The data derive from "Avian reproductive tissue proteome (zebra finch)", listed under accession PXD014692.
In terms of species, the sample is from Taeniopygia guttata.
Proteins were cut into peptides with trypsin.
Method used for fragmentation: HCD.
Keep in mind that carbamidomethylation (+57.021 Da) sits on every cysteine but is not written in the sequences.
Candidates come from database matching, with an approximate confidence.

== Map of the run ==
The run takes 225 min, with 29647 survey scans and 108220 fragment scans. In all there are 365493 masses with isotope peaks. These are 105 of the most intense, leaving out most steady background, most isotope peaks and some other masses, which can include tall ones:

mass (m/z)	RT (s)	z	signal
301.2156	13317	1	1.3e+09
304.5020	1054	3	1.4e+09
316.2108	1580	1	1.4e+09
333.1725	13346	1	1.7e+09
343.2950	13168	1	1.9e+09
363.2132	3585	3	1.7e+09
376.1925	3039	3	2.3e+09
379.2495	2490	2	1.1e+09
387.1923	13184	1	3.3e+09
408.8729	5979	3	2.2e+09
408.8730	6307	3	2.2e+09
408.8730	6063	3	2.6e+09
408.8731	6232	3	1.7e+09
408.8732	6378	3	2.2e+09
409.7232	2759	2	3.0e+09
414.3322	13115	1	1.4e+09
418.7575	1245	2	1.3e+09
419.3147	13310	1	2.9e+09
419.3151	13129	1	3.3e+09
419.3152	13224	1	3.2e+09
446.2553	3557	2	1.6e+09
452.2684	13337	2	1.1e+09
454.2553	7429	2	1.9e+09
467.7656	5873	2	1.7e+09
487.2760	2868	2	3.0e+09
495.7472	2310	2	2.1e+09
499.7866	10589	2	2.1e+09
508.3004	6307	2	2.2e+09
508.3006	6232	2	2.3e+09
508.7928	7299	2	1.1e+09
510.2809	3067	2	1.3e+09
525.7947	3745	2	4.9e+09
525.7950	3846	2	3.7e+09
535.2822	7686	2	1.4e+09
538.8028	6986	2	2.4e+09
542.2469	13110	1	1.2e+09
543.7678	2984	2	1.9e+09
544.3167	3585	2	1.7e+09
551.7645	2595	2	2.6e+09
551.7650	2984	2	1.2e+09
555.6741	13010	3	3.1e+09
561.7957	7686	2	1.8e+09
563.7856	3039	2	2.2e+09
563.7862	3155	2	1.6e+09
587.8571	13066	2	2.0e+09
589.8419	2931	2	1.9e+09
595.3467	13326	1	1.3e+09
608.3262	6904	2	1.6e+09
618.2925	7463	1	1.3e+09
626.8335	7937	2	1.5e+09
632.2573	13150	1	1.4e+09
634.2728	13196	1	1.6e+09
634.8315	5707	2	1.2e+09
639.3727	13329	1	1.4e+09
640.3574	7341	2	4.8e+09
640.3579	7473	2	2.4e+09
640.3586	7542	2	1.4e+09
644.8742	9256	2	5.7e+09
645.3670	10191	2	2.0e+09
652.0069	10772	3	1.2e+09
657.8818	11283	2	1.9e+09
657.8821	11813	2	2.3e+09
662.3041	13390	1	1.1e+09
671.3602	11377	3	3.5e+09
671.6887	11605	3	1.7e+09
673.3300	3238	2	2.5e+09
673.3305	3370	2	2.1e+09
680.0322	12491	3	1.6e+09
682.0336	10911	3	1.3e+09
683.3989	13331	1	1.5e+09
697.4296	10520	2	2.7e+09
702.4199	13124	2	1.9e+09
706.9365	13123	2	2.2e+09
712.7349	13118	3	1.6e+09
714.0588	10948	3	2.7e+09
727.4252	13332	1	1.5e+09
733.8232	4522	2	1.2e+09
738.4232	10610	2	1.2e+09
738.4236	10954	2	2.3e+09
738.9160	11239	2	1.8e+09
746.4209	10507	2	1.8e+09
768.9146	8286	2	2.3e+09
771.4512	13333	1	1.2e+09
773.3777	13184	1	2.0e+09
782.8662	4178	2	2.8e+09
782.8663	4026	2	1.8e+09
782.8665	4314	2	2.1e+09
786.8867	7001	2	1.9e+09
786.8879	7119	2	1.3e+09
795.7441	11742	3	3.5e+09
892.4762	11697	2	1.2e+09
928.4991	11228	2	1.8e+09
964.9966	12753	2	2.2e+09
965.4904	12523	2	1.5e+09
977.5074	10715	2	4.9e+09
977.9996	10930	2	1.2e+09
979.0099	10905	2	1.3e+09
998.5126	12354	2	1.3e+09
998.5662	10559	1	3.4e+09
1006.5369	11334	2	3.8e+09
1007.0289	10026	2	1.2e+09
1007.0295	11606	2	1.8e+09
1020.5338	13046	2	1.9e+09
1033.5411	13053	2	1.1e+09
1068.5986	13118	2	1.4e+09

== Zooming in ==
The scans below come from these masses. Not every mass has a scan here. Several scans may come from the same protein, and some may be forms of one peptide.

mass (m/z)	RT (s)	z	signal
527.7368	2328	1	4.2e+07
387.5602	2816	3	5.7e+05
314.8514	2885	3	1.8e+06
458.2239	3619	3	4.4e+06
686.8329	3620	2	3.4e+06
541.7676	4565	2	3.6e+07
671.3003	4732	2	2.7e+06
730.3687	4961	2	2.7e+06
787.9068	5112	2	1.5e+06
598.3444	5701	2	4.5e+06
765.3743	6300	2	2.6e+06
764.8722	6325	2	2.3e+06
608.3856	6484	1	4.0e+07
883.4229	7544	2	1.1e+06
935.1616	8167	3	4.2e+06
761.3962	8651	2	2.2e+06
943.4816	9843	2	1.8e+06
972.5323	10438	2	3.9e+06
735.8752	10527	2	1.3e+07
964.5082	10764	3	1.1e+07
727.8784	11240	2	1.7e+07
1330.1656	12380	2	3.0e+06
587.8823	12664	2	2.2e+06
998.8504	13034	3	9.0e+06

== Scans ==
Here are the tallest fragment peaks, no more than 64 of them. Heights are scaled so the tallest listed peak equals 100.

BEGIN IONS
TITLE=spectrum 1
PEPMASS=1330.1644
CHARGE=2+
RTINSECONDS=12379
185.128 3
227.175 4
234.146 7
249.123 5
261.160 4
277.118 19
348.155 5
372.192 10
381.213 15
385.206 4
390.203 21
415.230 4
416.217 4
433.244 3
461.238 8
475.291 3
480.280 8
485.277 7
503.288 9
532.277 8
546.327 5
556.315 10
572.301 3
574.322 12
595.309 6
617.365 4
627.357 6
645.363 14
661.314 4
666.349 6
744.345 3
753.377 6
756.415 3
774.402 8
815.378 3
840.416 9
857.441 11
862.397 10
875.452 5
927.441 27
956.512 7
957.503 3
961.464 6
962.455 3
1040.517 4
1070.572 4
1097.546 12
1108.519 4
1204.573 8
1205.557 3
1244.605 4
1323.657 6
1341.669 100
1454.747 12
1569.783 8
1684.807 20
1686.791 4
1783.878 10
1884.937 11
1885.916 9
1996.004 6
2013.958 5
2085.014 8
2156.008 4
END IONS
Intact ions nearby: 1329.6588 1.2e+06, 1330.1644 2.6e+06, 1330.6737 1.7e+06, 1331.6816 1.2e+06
Peptide: EFLLAAETVDDIPFGISSSADVFSK isolated at M+1
How sure: 99%
Also possible: none in contention
Fragment matches:
| m/z | ion |
|---|---|
| 234.146 | y2 |
| 381.213 | y3 |
| 480.280 | y4 |
| 595.309 | y5 |
| 666.349 | y6 |
| 753.377 | y7 |
| 840.416 | y8 |
| 927.441 | y9 |
| 1040.517 | y10 |
| 1097.546 | y11 |
| 1244.605 | y12 |
| 1341.669 | y13 |
| 1454.747 | y14 |
| 1569.783 | y15 |
| 1684.807 | y16 |
| 1783.878 | y17 |
| 1884.937 | y18 |
| 2013.958 | y19 |
| 2085.014 | y20 |
| 277.118 | b2 |
| 390.203 | b3 |
| 503.288 | b4 |
| 574.322 | b5 |
| 645.363 | b6 |
| 774.402 | b7 |
| 875.452 | b8 |
| 1204.573 | b11 |
| 1323.657 | y13-H2O |
| 372.192 | b3-H2O |
| 485.277 | b4-H2O |
| 556.315 | b5-H2O |
| 627.357 | b6-H2O |
| 857.441 | b8-H2O |
| 956.512 | b9-H2O |
| 249.123 | a2 |
| 475.291 | a4 |
| 546.327 | a5 |
| 617.365 | a6 |
| 185.128 | internal LA |
| 227.175 | internal LL |
| 261.160 | internal FL |
| 385.206 | internal LAAE |

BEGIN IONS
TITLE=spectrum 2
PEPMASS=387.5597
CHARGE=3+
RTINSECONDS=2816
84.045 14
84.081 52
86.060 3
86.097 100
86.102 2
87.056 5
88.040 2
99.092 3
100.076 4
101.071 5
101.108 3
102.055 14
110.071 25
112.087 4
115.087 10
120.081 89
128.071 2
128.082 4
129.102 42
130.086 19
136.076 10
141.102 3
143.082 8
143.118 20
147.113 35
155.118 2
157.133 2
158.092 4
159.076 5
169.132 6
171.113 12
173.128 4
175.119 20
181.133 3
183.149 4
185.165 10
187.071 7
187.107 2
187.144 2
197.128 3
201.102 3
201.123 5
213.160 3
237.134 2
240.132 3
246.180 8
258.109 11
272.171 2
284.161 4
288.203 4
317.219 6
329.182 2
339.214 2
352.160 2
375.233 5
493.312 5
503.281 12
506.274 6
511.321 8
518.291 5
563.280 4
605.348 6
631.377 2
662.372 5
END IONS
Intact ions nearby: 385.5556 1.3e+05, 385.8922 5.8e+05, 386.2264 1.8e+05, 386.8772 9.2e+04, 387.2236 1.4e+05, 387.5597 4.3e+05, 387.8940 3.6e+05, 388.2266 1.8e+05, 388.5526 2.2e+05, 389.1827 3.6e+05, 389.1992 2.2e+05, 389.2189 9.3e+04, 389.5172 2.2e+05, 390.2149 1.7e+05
Peptide: TAPKIFGGEIK
How sure: 40%
Also possible: none in contention
Fragment matches:
| m/z | ion |
|---|---|
| 147.113 | y1 |
| 503.281 | y5 |
| 511.321 | b5 |
| 129.102 | y1-H2O |
| 130.086 | y1-NH3 |
| 493.312 | b5-H2O |
| 84.045 | immonium E-H2O |
| 84.081 | immonium K-NH3 |
| 86.097 | immonium L/I |
| 101.108 | immonium K |
| 102.055 | immonium E |
| 120.081 | immonium F |

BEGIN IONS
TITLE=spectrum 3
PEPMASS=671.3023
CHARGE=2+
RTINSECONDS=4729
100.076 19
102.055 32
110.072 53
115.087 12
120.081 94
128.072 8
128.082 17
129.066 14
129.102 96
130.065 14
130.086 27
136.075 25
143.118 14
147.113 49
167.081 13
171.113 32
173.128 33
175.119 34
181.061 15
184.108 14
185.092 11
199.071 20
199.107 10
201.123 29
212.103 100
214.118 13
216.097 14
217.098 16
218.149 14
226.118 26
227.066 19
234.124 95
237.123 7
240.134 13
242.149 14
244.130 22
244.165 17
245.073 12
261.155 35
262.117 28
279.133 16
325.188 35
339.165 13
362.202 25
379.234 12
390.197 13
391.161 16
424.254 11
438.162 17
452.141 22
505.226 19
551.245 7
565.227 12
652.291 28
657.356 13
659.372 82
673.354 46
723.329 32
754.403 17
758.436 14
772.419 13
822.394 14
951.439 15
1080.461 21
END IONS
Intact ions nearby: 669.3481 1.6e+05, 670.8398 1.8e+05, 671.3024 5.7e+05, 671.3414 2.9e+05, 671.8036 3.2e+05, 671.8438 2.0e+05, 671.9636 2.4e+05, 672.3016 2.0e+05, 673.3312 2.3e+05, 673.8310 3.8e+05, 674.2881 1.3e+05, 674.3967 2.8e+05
Peptide: NFEEVAFDENK
How sure: 99%
Also possible: none in contention
Fragment matches:
| m/z | ion |
|---|---|
| 147.113 | y1 |
| 261.155 | y2 |
| 390.197 | y3 |
| 505.226 | y4 |
| 652.291 | y5 |
| 723.329 | y6 |
| 822.394 | y7 |
| 951.439 | y8 |
| 262.117 | b2 |
| 391.161 | b3 |
| 129.102 | y1-H2O |
| 130.086 | y1-NH3 |
| 244.130 | y2-NH3 |
| 234.124 | a2 |
| 102.055 | immonium E |
| 120.081 | immonium F |

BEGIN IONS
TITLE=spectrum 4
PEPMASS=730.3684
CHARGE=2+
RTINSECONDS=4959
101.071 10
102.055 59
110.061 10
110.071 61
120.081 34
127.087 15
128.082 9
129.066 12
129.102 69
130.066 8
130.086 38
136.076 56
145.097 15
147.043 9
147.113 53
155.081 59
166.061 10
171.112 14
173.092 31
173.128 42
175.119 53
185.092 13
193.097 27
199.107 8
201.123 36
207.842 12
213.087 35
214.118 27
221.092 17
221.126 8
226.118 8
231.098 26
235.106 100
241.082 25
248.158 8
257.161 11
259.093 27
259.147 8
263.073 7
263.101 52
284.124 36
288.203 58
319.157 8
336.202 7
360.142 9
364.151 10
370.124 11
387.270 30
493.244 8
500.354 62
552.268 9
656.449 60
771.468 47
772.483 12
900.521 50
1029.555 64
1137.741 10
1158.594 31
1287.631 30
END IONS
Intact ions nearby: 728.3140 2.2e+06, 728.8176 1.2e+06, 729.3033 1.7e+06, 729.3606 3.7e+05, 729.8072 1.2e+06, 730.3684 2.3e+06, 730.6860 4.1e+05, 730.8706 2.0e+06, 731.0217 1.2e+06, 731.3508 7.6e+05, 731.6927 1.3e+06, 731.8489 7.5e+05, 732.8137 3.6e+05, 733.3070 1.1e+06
Peptide: ATEEEEDGVLVLR
How sure: 99%
Also possible: none in contention
Fragment matches:
| m/z | ion |
|---|---|
| 175.119 | y1 |
| 288.203 | y2 |
| 387.270 | y3 |
| 500.354 | y4 |
| 656.449 | y6 |
| 771.468 | y7 |
| 900.521 | y8 |
| 1029.555 | y9 |
| 1158.594 | y10 |
| 1287.631 | y11 |
| 173.092 | b2 |
| 155.081 | b2-H2O |
| 284.124 | b3-H2O |
| 145.097 | a2 |
| 360.142 | internal TEE |
| 102.055 | immonium E |

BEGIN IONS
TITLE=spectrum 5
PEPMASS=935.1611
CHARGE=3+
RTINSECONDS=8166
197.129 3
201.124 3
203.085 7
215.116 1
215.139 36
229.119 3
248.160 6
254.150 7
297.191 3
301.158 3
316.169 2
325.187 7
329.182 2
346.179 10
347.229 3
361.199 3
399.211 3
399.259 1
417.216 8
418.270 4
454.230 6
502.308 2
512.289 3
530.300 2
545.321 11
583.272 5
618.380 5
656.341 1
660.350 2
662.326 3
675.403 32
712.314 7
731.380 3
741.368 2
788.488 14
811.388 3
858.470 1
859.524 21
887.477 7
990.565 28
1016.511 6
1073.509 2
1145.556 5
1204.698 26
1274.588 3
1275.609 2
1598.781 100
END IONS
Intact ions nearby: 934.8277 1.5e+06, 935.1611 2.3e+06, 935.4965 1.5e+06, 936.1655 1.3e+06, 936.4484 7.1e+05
Peptide: unidentified

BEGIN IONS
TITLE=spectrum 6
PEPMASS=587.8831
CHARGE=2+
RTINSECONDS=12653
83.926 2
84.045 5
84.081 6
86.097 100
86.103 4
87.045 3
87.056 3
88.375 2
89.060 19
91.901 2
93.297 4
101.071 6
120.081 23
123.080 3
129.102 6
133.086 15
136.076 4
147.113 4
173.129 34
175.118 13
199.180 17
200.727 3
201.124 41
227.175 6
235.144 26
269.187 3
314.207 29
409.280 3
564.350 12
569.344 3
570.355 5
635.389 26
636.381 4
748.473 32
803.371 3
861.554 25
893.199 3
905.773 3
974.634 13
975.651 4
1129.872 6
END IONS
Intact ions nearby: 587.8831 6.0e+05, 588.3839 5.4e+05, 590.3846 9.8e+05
Peptide: SLLLLAYLIR
How sure: 99%
Also possible: none in contention
Fragment matches:
| m/z | ion |
|---|---|
| 175.118 | y1 |
| 564.350 | y4 |
| 635.389 | y5 |
| 748.473 | y6 |
| 861.554 | y7 |
| 974.634 | y8 |
| 201.124 | b2 |
| 314.207 | b3 |
| 409.280 | b4-H2O |
| 173.129 | a2 |
| 199.180 | internal LL-CO |
| 227.175 | internal LL |
| 86.097 | immonium L/I |
| 136.076 | immonium Y |

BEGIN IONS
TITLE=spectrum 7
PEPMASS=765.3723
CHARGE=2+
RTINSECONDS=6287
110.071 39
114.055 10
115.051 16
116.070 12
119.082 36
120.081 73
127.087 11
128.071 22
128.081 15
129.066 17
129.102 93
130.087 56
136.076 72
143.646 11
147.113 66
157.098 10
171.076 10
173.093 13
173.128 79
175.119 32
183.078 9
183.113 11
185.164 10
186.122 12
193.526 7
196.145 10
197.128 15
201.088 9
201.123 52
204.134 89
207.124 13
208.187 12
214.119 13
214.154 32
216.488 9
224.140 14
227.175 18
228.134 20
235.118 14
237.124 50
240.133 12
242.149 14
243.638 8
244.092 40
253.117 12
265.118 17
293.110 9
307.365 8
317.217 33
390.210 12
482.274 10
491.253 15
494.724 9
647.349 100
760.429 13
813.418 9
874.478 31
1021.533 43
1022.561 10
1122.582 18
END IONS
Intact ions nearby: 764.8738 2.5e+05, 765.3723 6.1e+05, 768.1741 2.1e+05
Peptide: GGEYTFNIGVTSAGR isolated at M+1
How sure: 99%
Also possible: none in contention
Fragment matches:
| m/z | ion |
|---|---|
| 175.119 | y1 |
| 390.210 | y4 |
| 491.253 | y5 |
| 647.349 | y7 |
| 760.429 | y8 |
| 874.478 | y9 |
| 1021.533 | y10 |
| 1122.582 | y11 |
| 115.051 | b2 |
| 244.092 | b3 |
| 120.081 | immonium F |
| 136.076 | immonium Y |

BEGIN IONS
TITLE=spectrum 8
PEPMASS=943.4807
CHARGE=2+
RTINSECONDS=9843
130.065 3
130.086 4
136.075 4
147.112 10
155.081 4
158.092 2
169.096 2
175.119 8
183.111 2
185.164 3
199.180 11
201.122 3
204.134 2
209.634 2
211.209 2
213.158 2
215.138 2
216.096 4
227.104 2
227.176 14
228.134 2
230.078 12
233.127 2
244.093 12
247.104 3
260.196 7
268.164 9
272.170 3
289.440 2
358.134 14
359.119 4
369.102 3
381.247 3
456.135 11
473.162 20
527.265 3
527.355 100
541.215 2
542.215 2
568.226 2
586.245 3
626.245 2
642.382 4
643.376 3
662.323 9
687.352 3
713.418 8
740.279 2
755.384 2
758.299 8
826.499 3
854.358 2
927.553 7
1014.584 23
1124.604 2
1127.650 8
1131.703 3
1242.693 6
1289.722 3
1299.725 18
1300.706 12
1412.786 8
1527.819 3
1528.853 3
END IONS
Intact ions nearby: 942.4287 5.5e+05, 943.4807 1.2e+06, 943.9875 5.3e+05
Peptide: NDQDLGDISTLADPGIIK isolated at M+1
How sure: 99%
Also possible: none in contention
Fragment matches:
| m/z | ion |
|---|---|
| 147.112 | y1 |
| 260.196 | y2 |
| 527.355 | y5 |
| 642.382 | y6 |
| 713.418 | y7 |
| 826.499 | y8 |
| 927.553 | y9 |
| 1014.584 | y10 |
| 1127.650 | y11 |
| 1242.693 | y12 |
| 1299.725 | y13 |
| 1412.786 | y14 |
| 1527.819 | y15 |
| 230.078 | b2 |
| 358.134 | b3 |
| 473.162 | b4 |
| 586.245 | b5 |
| 758.299 | b7 |
| 130.086 | y1-NH3 |
| 456.135 | b4-NH3 |
| 568.226 | b5-H2O |
| 626.245 | b6-NH3 |
| 740.279 | b7-H2O |
| 854.358 | b8-NH3 |
| 155.081 | internal PG |
| 183.111 | internal IS-H2O |
| 199.180 | internal II-CO |
| 201.122 | internal IS |
| 215.138 | internal TL |
| 216.096 | internal DQ-CO |
| 227.176 | internal II |
| 244.093 | internal DQ |
| 268.164 | internal PGI |
| 359.119 | internal DQD |
| 381.247 | internal PGII |

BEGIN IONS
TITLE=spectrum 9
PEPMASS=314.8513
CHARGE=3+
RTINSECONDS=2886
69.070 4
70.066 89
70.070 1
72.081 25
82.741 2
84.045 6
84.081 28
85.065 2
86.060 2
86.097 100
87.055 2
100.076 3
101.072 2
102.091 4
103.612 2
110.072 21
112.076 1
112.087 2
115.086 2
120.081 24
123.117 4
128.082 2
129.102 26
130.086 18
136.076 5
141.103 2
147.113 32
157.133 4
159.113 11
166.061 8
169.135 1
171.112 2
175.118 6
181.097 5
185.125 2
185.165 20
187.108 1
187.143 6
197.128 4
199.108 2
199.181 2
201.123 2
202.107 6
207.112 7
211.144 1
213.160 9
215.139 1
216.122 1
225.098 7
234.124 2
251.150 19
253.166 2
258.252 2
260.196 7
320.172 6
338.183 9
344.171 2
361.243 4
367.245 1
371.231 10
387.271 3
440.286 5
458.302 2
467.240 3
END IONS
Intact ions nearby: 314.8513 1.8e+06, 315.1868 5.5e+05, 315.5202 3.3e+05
Peptide: IHSFPTLK
How sure: 99%
Also possible: none in contention
Fragment matches:
| m/z | ion |
|---|---|
| 147.113 | y1 |
| 260.196 | y2 |
| 361.243 | y3 |
| 458.302 | y4 |
| 251.150 | b2 |
| 338.183 | b3 |
| 129.102 | y1-H2O |
| 130.086 | y1-NH3 |
| 440.286 | y4-H2O |
| 320.172 | b3-H2O |
| 467.240 | b4-H2O |
| 234.124 | b4-H2O 2+ |
| 171.112 | internal PT-CO |
| 181.097 | internal PT-H2O |
| 187.143 | internal TL-CO |
| 197.128 | internal TL-H2O |
| 199.108 | internal PT |
| 215.139 | internal TL |
| 225.098 | internal HS |
| 70.066 | immonium P |
| 84.081 | immonium K-NH3 |
| 86.097 | immonium L/I |
| 110.072 | immonium H |
| 120.081 | immonium F |

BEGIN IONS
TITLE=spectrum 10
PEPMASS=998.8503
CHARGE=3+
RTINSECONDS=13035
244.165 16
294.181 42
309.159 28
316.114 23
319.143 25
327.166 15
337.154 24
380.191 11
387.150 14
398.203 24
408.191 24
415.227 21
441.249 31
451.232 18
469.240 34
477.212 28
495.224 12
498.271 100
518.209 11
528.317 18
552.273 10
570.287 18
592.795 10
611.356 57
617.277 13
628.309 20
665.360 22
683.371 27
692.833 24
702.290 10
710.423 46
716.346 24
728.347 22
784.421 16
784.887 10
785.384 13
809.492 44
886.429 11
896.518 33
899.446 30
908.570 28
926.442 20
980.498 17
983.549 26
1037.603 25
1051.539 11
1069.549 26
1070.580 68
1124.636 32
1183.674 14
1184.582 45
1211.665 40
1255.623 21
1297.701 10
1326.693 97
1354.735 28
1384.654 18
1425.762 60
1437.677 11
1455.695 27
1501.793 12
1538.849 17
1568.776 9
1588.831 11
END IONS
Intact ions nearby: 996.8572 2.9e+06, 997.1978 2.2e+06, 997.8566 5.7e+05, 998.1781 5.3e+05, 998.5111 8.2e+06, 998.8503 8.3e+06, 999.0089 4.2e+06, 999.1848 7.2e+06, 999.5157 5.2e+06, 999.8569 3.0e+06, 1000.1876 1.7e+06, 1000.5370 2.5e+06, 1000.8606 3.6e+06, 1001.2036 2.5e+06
Peptide: TGPAAATLTDVADAEALVDSSEVVVIGFFK isolated at M+1
How sure: 99%
Also possible: none in contention
Fragment matches:
| m/z | ion |
|---|---|
| 294.181 | y2 |
| 441.249 | y3 |
| 498.271 | y4 |
| 611.356 | y5 |
| 710.423 | y6 |
| 809.492 | y7 |
| 1037.603 | y9 |
| 1124.636 | y10 |
| 1211.665 | y11 |
| 1326.693 | y12 |
| 1425.762 | y13 |
| 1538.849 | y14 |
| 327.166 | b4 |
| 398.203 | b5 |
| 469.240 | b6 |
| 570.287 | b7 |
| 683.371 | b8 |
| 784.421 | b9 |
| 899.446 | b10 |
| 1069.549 | b12 |
| 1184.582 | b13 |
| 1255.623 | b14 |
| 1384.654 | b15 |
| 1455.695 | b16 |
| 1568.776 | b17 |
| 309.159 | b4-H2O |
| 380.191 | b5-H2O |
| 451.232 | b6-H2O |
| 552.273 | b7-H2O |
| 665.360 | b8-H2O |
| 980.498 | b11-H2O |
| 1051.539 | b12-H2O |
| 1437.677 | b16-H2O |
| 316.114 | internal DAE |
| 387.150 | internal ADAE |

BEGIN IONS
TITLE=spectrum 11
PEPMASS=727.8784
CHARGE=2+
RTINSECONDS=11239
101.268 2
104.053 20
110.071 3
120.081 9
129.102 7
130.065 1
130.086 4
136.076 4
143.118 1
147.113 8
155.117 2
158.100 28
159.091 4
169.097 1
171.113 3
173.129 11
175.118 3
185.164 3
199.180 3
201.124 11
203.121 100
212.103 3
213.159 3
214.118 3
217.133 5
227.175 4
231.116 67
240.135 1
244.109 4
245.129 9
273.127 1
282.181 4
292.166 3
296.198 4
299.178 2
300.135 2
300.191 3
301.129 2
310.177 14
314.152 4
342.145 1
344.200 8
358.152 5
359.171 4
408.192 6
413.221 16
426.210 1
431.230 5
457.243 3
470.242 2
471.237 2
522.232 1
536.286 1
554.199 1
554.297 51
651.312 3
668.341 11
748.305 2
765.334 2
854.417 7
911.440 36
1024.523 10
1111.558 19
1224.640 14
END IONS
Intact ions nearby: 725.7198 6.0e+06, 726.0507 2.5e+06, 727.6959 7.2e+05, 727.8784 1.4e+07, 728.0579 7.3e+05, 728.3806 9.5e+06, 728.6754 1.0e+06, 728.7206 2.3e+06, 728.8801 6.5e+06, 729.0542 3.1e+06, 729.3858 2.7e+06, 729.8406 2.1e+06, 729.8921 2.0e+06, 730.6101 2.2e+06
Peptide: MVLSIGWNPFYK
How sure: 99%
Also possible: none in contention
Fragment matches:
| m/z | ion |
|---|---|
| 147.113 | y1 |
| 310.177 | y2 |
| 457.243 | y3 |
| 554.297 | y4 |
| 668.341 | y5 |
| 854.417 | y6 |
| 911.440 | y7 |
| 1024.523 | y8 |
| 1111.558 | y9 |
| 1224.640 | y10 |
| 231.116 | b2 |
| 344.200 | b3 |
| 431.230 | b4 |
| 129.102 | y1-H2O |
| 130.086 | y1-NH3 |
| 292.166 | y2-H2O |
| 536.286 | y4-H2O |
| 651.312 | y5-NH3 |
| 413.221 | b4-H2O |
| 203.121 | a2 |
| 143.118 | internal IG-CO |
| 171.113 | internal IG |
| 173.129 | internal LS-CO |
| 185.164 | internal VL-CO |
| 201.124 | internal LS |
| 212.103 | internal NP |
| 213.159 | internal VL |
| 217.133 | internal PF-CO |
| 244.109 | internal GW |
| 245.129 | internal PF |
| 282.181 | internal VLS-H2O |
| 300.191 | internal VLS |
| 301.129 | internal WN |
| 358.152 | internal GWN |
| 359.171 | internal NPF |
| 408.192 | internal PFY |
| 471.237 | internal IGWN |
| 522.232 | internal NPFY |
| 104.053 | immonium M |
| 120.081 | immonium F |
| 136.076 | immonium Y |
| 159.091 | immonium W |

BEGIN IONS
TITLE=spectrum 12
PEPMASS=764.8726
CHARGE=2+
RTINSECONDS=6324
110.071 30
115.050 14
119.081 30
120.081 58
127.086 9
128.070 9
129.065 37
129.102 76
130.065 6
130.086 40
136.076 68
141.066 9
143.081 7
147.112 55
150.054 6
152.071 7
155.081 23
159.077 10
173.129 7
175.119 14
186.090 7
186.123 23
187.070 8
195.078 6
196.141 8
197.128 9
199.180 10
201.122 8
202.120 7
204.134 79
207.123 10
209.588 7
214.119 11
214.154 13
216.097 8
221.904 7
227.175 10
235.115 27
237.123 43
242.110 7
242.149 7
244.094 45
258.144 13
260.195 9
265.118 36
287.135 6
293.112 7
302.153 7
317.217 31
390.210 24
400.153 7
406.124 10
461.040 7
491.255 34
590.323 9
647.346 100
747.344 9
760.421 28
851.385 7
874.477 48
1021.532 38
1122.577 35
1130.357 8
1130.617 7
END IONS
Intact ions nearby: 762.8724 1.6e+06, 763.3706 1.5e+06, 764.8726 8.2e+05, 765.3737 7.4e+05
Peptide: GGEYTFNIGVTSAGR
How sure: 99%
Also possible: none in contention
Fragment matches:
| m/z | ion |
|---|---|
| 175.119 | y1 |
| 390.210 | y4 |
| 491.255 | y5 |
| 590.323 | y6 |
| 647.346 | y7 |
| 760.421 | y8 |
| 874.477 | y9 |
| 1021.532 | y10 |
| 1122.577 | y11 |
| 115.050 | b2 |
| 244.094 | b3 |
| 216.097 | a3 |
| 258.144 | internal GVT |
| 120.081 | immonium F |
| 136.076 | immonium Y |

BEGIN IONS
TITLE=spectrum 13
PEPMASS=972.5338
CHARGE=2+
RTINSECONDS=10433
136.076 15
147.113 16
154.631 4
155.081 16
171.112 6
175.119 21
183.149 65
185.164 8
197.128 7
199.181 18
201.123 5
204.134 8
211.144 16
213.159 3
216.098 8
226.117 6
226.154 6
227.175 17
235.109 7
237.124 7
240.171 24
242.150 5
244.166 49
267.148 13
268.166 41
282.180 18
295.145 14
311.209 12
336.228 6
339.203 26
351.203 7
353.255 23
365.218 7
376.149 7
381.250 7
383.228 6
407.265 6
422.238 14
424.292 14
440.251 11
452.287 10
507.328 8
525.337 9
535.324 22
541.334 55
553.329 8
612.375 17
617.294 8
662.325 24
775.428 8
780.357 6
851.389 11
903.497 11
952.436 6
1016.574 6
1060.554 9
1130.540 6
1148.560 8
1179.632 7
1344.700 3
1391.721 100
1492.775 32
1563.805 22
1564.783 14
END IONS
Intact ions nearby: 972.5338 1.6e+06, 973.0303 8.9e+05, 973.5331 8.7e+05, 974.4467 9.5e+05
Peptide: IGPIATPDYIQYAPSLPK
How sure: 90%
Also possible: none in contention
Fragment matches:
| m/z | ion |
|---|---|
| 147.113 | y1 |
| 244.166 | y2 |
| 541.334 | y5 |
| 612.375 | y6 |
| 775.428 | y7 |
| 903.497 | y8 |
| 1016.574 | y9 |
| 1179.632 | y10 |
| 1391.721 | y12 |
| 1492.775 | y13 |
| 1563.805 | y14 |
| 171.112 | b2 |
| 268.166 | b3 |
| 381.250 | b4 |
| 452.287 | b5 |
| 553.329 | b6 |
| 226.154 | y2-H2O |
| 535.324 | b6-H2O |
| 240.171 | a3 |
| 353.255 | a4 |
| 424.292 | a5 |
| 525.337 | a6 |
| 155.081 | internal GP |
| 183.149 | internal PI-CO |
| 201.123 | internal SL |
| 211.144 | internal PI |
| 235.109 | internal YA |
| 242.150 | internal IQ |
| 282.180 | internal PIA |
| 339.203 | internal GPIA |
| 376.149 | internal PDY |
| 383.228 | internal PIAT |
| 617.294 | internal PDYIQ |
| 780.357 | internal PDYIQY |
| 136.076 | immonium Y |

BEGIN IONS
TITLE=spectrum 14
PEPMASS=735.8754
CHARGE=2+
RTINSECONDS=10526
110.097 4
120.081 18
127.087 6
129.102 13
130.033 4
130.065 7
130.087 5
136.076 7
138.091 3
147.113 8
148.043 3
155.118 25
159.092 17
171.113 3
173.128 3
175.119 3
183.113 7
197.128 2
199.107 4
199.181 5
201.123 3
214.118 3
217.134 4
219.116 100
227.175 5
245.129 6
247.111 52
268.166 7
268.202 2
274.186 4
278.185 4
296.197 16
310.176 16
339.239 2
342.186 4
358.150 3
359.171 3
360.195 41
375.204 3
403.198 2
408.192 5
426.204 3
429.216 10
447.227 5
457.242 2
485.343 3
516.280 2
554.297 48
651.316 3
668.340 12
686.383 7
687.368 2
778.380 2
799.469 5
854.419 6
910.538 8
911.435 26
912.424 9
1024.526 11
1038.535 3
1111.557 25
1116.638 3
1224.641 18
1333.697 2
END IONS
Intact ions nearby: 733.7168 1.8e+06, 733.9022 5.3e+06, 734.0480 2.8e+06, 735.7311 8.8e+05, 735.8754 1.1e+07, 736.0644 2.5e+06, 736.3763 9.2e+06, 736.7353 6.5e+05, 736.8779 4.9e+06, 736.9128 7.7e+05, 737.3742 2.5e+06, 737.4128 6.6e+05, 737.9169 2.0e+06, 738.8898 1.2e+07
Compared with scan 11, the neutral mass is about 15.99 Da heavier. Recurring here: that scan's y3, y4, y5, y6, y7, y8, y9 and y10. Moved by the same mass: scan 11's b2 to 247.111, b3 to 360.195, b4 to 447.227.
Peptide: M(ox)VLSIGWNPFYK
How sure: 99%
Also possible: none in contention
Fragment matches:
| m/z | ion |
|---|---|
| 147.113 | y1 |
| 310.176 | y2 |
| 457.242 | y3 |
| 554.297 | y4 |
| 668.340 | y5 |
| 854.419 | y6 |
| 911.435 | y7 |
| 1024.526 | y8 |
| 1111.557 | y9 |
| 1224.641 | y10 |
| 247.111 | b2 |
| 360.195 | b3 |
| 447.227 | b4 |
| 129.102 | y1-H2O |
| 130.087 | y1-NH3 |
| 651.316 | y5-NH3 |
| 183.113 | b2-CH4SO |
| 296.197 | b3-CH4SO |
| 342.186 | b3-H2O |
| 429.216 | b4-H2O |
| 219.116 | a2 |
| 171.113 | internal IG |
| 173.128 | internal LS-CO |
| 201.123 | internal LS |
| 217.134 | internal PF-CO |
| 245.129 | internal PF |
| 358.150 | internal GWN |
| 359.171 | internal NPF |
| 408.192 | internal PFY |
| 120.081 | immonium F |
| 136.076 | immonium Y |
| 159.092 | immonium W |

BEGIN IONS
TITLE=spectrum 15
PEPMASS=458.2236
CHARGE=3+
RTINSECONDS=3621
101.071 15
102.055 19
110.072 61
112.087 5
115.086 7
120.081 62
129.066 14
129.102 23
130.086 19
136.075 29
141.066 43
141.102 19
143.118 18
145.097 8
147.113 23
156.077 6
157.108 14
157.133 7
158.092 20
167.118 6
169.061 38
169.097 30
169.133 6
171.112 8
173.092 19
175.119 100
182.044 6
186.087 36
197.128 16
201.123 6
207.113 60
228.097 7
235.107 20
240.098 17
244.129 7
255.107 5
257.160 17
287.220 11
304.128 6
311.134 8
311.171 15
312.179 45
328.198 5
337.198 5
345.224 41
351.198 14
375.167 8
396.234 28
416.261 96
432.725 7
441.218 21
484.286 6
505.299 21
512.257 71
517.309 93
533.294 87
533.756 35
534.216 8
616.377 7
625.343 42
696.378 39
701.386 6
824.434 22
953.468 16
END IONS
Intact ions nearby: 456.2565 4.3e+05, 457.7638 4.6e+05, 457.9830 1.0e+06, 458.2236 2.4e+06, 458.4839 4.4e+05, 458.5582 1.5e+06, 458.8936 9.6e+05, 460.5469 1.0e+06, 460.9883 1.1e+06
Peptide: ANSFEQALAEHR
How sure: 99%
Also possible: none in contention
Fragment matches:
| m/z | ion |
|---|---|
| 175.119 | y1 |
| 312.179 | y2 |
| 441.218 | y3 |
| 512.257 | y4 |
| 625.343 | y5 |
| 696.378 | y6 |
| 824.434 | y7 |
| 953.468 | y8 |
| 186.087 | b2 |
| 157.108 | y1-H2O |
| 169.061 | b2-NH3 |
| 255.107 | b3-H2O |
| 158.092 | a2 |
| 101.071 | immonium Q |
| 102.055 | immonium E |
| 110.072 | immonium H |
| 112.087 | immonium R-NH3 |
| 120.081 | immonium F |
Likely interfering peptide: RPAAHPAYSDM(ox)VTAAVR [z=4] - y3 345.224, b4 396.234, y4 416.261, y5 517.309, b5 533.294, y6 616.377, b7 701.386

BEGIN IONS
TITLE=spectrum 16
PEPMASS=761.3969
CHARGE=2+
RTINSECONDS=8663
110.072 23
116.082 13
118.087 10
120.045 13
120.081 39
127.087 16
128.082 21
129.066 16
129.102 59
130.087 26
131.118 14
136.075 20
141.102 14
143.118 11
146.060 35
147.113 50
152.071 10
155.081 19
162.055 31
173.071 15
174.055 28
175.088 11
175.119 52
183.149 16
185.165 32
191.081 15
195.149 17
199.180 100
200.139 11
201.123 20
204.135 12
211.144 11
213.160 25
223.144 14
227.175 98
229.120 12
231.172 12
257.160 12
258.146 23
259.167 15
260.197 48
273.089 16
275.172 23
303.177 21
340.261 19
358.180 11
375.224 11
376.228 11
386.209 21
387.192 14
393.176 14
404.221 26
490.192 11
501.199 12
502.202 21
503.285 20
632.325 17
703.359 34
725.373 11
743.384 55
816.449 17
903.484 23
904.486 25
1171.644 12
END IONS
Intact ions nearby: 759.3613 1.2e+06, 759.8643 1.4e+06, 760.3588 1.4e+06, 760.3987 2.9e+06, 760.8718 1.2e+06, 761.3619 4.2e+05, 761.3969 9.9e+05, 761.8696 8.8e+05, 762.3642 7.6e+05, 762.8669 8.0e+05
Peptide: unidentified

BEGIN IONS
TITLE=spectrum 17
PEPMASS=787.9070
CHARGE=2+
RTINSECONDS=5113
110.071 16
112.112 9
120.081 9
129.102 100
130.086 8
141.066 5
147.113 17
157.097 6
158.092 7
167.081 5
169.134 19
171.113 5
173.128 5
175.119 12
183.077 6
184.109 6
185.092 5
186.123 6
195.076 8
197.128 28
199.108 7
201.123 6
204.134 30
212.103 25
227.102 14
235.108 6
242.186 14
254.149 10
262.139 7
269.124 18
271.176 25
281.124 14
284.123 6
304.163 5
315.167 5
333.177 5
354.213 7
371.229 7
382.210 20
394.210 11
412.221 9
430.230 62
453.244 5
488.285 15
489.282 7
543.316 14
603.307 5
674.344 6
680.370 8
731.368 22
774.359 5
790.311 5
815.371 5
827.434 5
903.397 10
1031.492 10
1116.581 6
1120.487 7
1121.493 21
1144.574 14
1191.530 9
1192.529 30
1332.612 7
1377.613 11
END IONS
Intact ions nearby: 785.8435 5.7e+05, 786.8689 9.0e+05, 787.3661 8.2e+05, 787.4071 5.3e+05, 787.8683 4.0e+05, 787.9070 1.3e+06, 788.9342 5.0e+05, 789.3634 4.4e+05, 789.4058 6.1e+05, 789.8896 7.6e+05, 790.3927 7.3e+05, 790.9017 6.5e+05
Peptide: LKEDNFFHLPEGK isolated at M+1
How sure: 99%
Also possible: none in contention
Fragment matches:
| m/z | ion |
|---|---|
| 147.113 | y1 |
| 204.134 | y2 |
| 333.177 | y3 |
| 430.230 | y4 |
| 543.316 | y5 |
| 680.370 | y6 |
| 827.434 | y7 |
| 1332.612 | y11 |
| 242.186 | b2 |
| 371.229 | b3 |
| 1031.492 | b8 |
| 1144.574 | b9 |
| 129.102 | y1-H2O |
| 130.086 | y1-NH3 |
| 186.123 | y2-H2O |
| 315.167 | y3-H2O |
| 412.221 | y4-H2O |
| 1116.581 | a9 |
| 284.123 | internal PEG |
| 110.071 | immonium H |
| 120.081 | immonium F |

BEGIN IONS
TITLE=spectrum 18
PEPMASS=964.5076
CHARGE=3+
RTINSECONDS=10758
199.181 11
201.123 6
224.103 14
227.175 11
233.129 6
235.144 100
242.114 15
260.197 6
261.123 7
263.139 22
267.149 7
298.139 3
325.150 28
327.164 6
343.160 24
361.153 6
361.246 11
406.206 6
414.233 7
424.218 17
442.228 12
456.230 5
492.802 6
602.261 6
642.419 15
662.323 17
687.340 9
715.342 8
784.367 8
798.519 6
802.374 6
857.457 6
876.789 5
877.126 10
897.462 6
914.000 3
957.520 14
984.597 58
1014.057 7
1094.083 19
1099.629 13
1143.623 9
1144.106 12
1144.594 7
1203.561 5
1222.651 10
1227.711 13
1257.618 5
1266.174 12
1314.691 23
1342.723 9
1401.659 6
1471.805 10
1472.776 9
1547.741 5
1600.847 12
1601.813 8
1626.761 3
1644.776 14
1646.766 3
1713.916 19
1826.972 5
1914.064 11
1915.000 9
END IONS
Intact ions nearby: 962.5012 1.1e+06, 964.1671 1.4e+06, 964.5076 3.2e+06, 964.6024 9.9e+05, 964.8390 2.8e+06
Peptide: MNFSPSISTPLISHPPGPPHAPHARSR isolated at M+3
How sure: 55%
Also possible: MN(deam)FSPSISTPLISHPPGPPHAPHARSR isolated at M+2 (5%)
Either deamidation, or the instrument picked a heavier isotope.
Fragment matches (best match):
| m/z | ion |
|---|---|
| 1600.847 | y15 |
| 1713.916 | y16 |
| 857.457 | y16 2+ |
| 1826.972 | y17 |
| 914.000 | y17 2+ |

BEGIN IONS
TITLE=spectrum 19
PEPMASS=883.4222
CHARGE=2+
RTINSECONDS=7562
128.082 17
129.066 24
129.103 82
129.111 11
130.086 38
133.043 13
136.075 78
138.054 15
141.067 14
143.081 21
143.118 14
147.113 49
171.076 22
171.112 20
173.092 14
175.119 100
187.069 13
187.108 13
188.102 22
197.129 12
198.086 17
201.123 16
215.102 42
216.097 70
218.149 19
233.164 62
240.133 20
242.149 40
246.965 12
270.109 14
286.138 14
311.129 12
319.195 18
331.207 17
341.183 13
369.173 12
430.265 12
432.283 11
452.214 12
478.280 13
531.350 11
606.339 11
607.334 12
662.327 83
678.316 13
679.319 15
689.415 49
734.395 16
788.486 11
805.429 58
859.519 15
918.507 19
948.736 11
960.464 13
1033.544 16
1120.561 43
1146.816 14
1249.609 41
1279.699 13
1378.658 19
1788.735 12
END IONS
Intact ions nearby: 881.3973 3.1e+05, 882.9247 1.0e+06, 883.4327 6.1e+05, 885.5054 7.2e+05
Peptide: VDATEESDLAQQFGVR isolated at M+1
How sure: 99%
Also possible: none in contention
Fragment matches:
| m/z | ion |
|---|---|
| 175.119 | y1 |
| 331.207 | y3 |
| 478.280 | y4 |
| 606.339 | y5 |
| 734.395 | y6 |
| 805.429 | y7 |
| 918.507 | y8 |
| 1033.544 | y9 |
| 1120.561 | y10 |
| 1249.609 | y11 |
| 1378.658 | y12 |
| 215.102 | b2 |
| 286.138 | b3 |
| 369.173 | b4-H2O |
| 187.108 | a2 |

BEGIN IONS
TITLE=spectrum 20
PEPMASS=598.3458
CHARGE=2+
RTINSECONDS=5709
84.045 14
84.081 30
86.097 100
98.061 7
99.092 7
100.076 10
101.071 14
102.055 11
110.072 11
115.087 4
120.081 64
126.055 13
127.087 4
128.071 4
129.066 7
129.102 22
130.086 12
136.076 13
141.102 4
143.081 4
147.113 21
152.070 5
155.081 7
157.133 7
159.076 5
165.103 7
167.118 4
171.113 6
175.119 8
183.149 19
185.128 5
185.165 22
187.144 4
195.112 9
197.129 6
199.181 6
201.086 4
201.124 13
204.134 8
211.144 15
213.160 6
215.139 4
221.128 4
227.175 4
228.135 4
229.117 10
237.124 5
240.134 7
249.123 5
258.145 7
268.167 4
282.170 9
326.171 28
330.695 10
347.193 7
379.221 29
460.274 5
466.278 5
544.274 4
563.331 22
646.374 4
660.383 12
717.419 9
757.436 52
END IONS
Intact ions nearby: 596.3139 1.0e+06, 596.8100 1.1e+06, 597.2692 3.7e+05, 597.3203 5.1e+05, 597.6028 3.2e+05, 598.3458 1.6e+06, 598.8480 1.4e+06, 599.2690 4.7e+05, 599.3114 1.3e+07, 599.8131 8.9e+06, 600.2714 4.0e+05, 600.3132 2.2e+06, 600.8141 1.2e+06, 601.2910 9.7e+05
Peptide: N(deam)LPLPPPPPPR
How sure: 98%
Also possible: none in contention
Fragment matches:
| m/z | ion |
|---|---|
| 175.119 | y1 |
| 466.278 | y4 |
| 563.331 | y5 |
| 282.170 | y5 2+ |
| 660.383 | y6 |
| 330.695 | y6 2+ |
| 757.436 | y7 |
| 379.221 | y7 2+ |
| 229.117 | b2 |
| 326.171 | b3 |
| 201.124 | a2 |
| 86.097 | immonium L/I |

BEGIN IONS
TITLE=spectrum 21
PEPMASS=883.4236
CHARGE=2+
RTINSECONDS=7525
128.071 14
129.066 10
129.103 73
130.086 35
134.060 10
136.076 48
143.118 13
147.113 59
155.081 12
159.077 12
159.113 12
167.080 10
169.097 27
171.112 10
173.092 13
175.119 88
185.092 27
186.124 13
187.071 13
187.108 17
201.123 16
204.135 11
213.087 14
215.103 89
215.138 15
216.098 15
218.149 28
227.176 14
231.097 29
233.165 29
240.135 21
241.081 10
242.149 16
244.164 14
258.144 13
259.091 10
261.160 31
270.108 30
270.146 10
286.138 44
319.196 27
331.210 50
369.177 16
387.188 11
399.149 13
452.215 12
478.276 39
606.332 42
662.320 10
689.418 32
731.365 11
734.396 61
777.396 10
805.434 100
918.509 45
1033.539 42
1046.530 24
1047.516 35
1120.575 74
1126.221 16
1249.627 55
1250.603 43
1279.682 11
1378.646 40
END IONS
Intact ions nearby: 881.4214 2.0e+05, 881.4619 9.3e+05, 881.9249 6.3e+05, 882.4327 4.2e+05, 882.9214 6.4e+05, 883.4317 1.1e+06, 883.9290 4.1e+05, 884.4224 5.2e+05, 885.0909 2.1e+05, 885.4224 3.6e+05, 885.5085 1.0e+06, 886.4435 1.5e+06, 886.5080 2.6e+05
Peptide: VDATEESDLAQQFGVR isolated at M+1
How sure: 99%
Also possible: none in contention
Fragment matches:
| m/z | ion |
|---|---|
| 175.119 | y1 |
| 331.210 | y3 |
| 478.276 | y4 |
| 606.332 | y5 |
| 734.396 | y6 |
| 805.434 | y7 |
| 918.509 | y8 |
| 1033.539 | y9 |
| 1120.575 | y10 |
| 1249.627 | y11 |
| 1378.646 | y12 |
| 215.103 | b2 |
| 286.138 | b3 |
| 387.188 | b4 |
| 731.365 | y13-H2O 2+ |
| 369.177 | b4-H2O |
| 187.108 | a2 |
| 258.144 | a3 |
| 155.081 | internal AT-H2O |
| 159.077 | internal DA-CO |
| 173.092 | internal AT |
| 187.071 | internal DA |
| 213.087 | internal TE-H2O |
| 231.097 | internal TE |
| 241.081 | internal EE-H2O |
| 259.091 | internal EE |

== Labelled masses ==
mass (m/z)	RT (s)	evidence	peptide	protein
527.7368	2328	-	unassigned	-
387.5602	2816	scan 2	TAPKIFGGEIK (only a guess)	P4HB, if the peptide is right
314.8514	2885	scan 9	IHSFPTLK	P4HB
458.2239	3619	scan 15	ANSFEQALAEHR	P4HB
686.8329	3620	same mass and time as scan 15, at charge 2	ANSFEQALAEHR	P4HB
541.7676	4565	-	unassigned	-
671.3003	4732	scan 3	NFEEVAFDENK	P4HB
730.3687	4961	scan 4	ATEEEEDGVLVLR	P4HB
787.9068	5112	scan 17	LKEDNFFHLPEGK isolated at M+1	RFK
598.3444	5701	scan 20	N(deam)LPLPPPPPPR	HNRNPK
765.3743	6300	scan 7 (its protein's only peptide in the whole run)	GGEYTFNIGVTSAGR isolated at M+1	AGTRAP (rests on one peptide)
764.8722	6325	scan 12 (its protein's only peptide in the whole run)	GGEYTFNIGVTSAGR	AGTRAP (rests on one peptide)
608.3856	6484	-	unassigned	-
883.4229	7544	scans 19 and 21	VDATEESDLAQQFGVR isolated at M+1	P4HB
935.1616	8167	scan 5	unassigned	-
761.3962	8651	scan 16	unassigned	-
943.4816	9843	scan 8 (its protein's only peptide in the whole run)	NDQDLGDISTLADPGIIK isolated at M+1	ACSS2 (rests on one peptide)
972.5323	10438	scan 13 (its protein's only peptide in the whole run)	IGPIATPDYIQYAPSLPK	ACSS2 (rests on one peptide)
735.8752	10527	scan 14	M(ox)VLSIGWNPFYK	RFK
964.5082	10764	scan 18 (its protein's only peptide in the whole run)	MNFSPSISTPLISHPPGPPHAPHARSR isolated at M+3 (uncertain)	CLINT1, if the peptide is right (rests on one peptide)
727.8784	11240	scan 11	MVLSIGWNPFYK	RFK
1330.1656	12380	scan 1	EFLLAAETVDDIPFGISSSADVFSK isolated at M+1	P4HB
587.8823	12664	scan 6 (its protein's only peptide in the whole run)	SLLLLAYLIR	CLINT1 (rests on one peptide)
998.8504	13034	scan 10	TGPAAATLTDVADAEALVDSSEVVVIGFFK isolated at M+1	P4HB

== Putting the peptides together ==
- Scans 1, 3, 4, 9, 10, 15, 19 and 21: 7 peptides of Protein disulfide-isomerase (P4HB, A0A674GPR3). These scans cover residues 22-46, 86-101, 137-166, 175-199, 380-390 and 441-448 of its 514 residues. Scan 2 may belong here too.
- Scans 8 and 13: 2 peptides of Propionate--CoA ligase (ACSS2, H0Z1I6). These scans cover residues 634-651 and 668-685 of its 696 residues.
- Scans 11, 14 and 17: 2 peptides of Riboflavin kinase (RFK, A0A674GWZ3). These scans cover residues 61-72 and 138-150 of its 155 residues.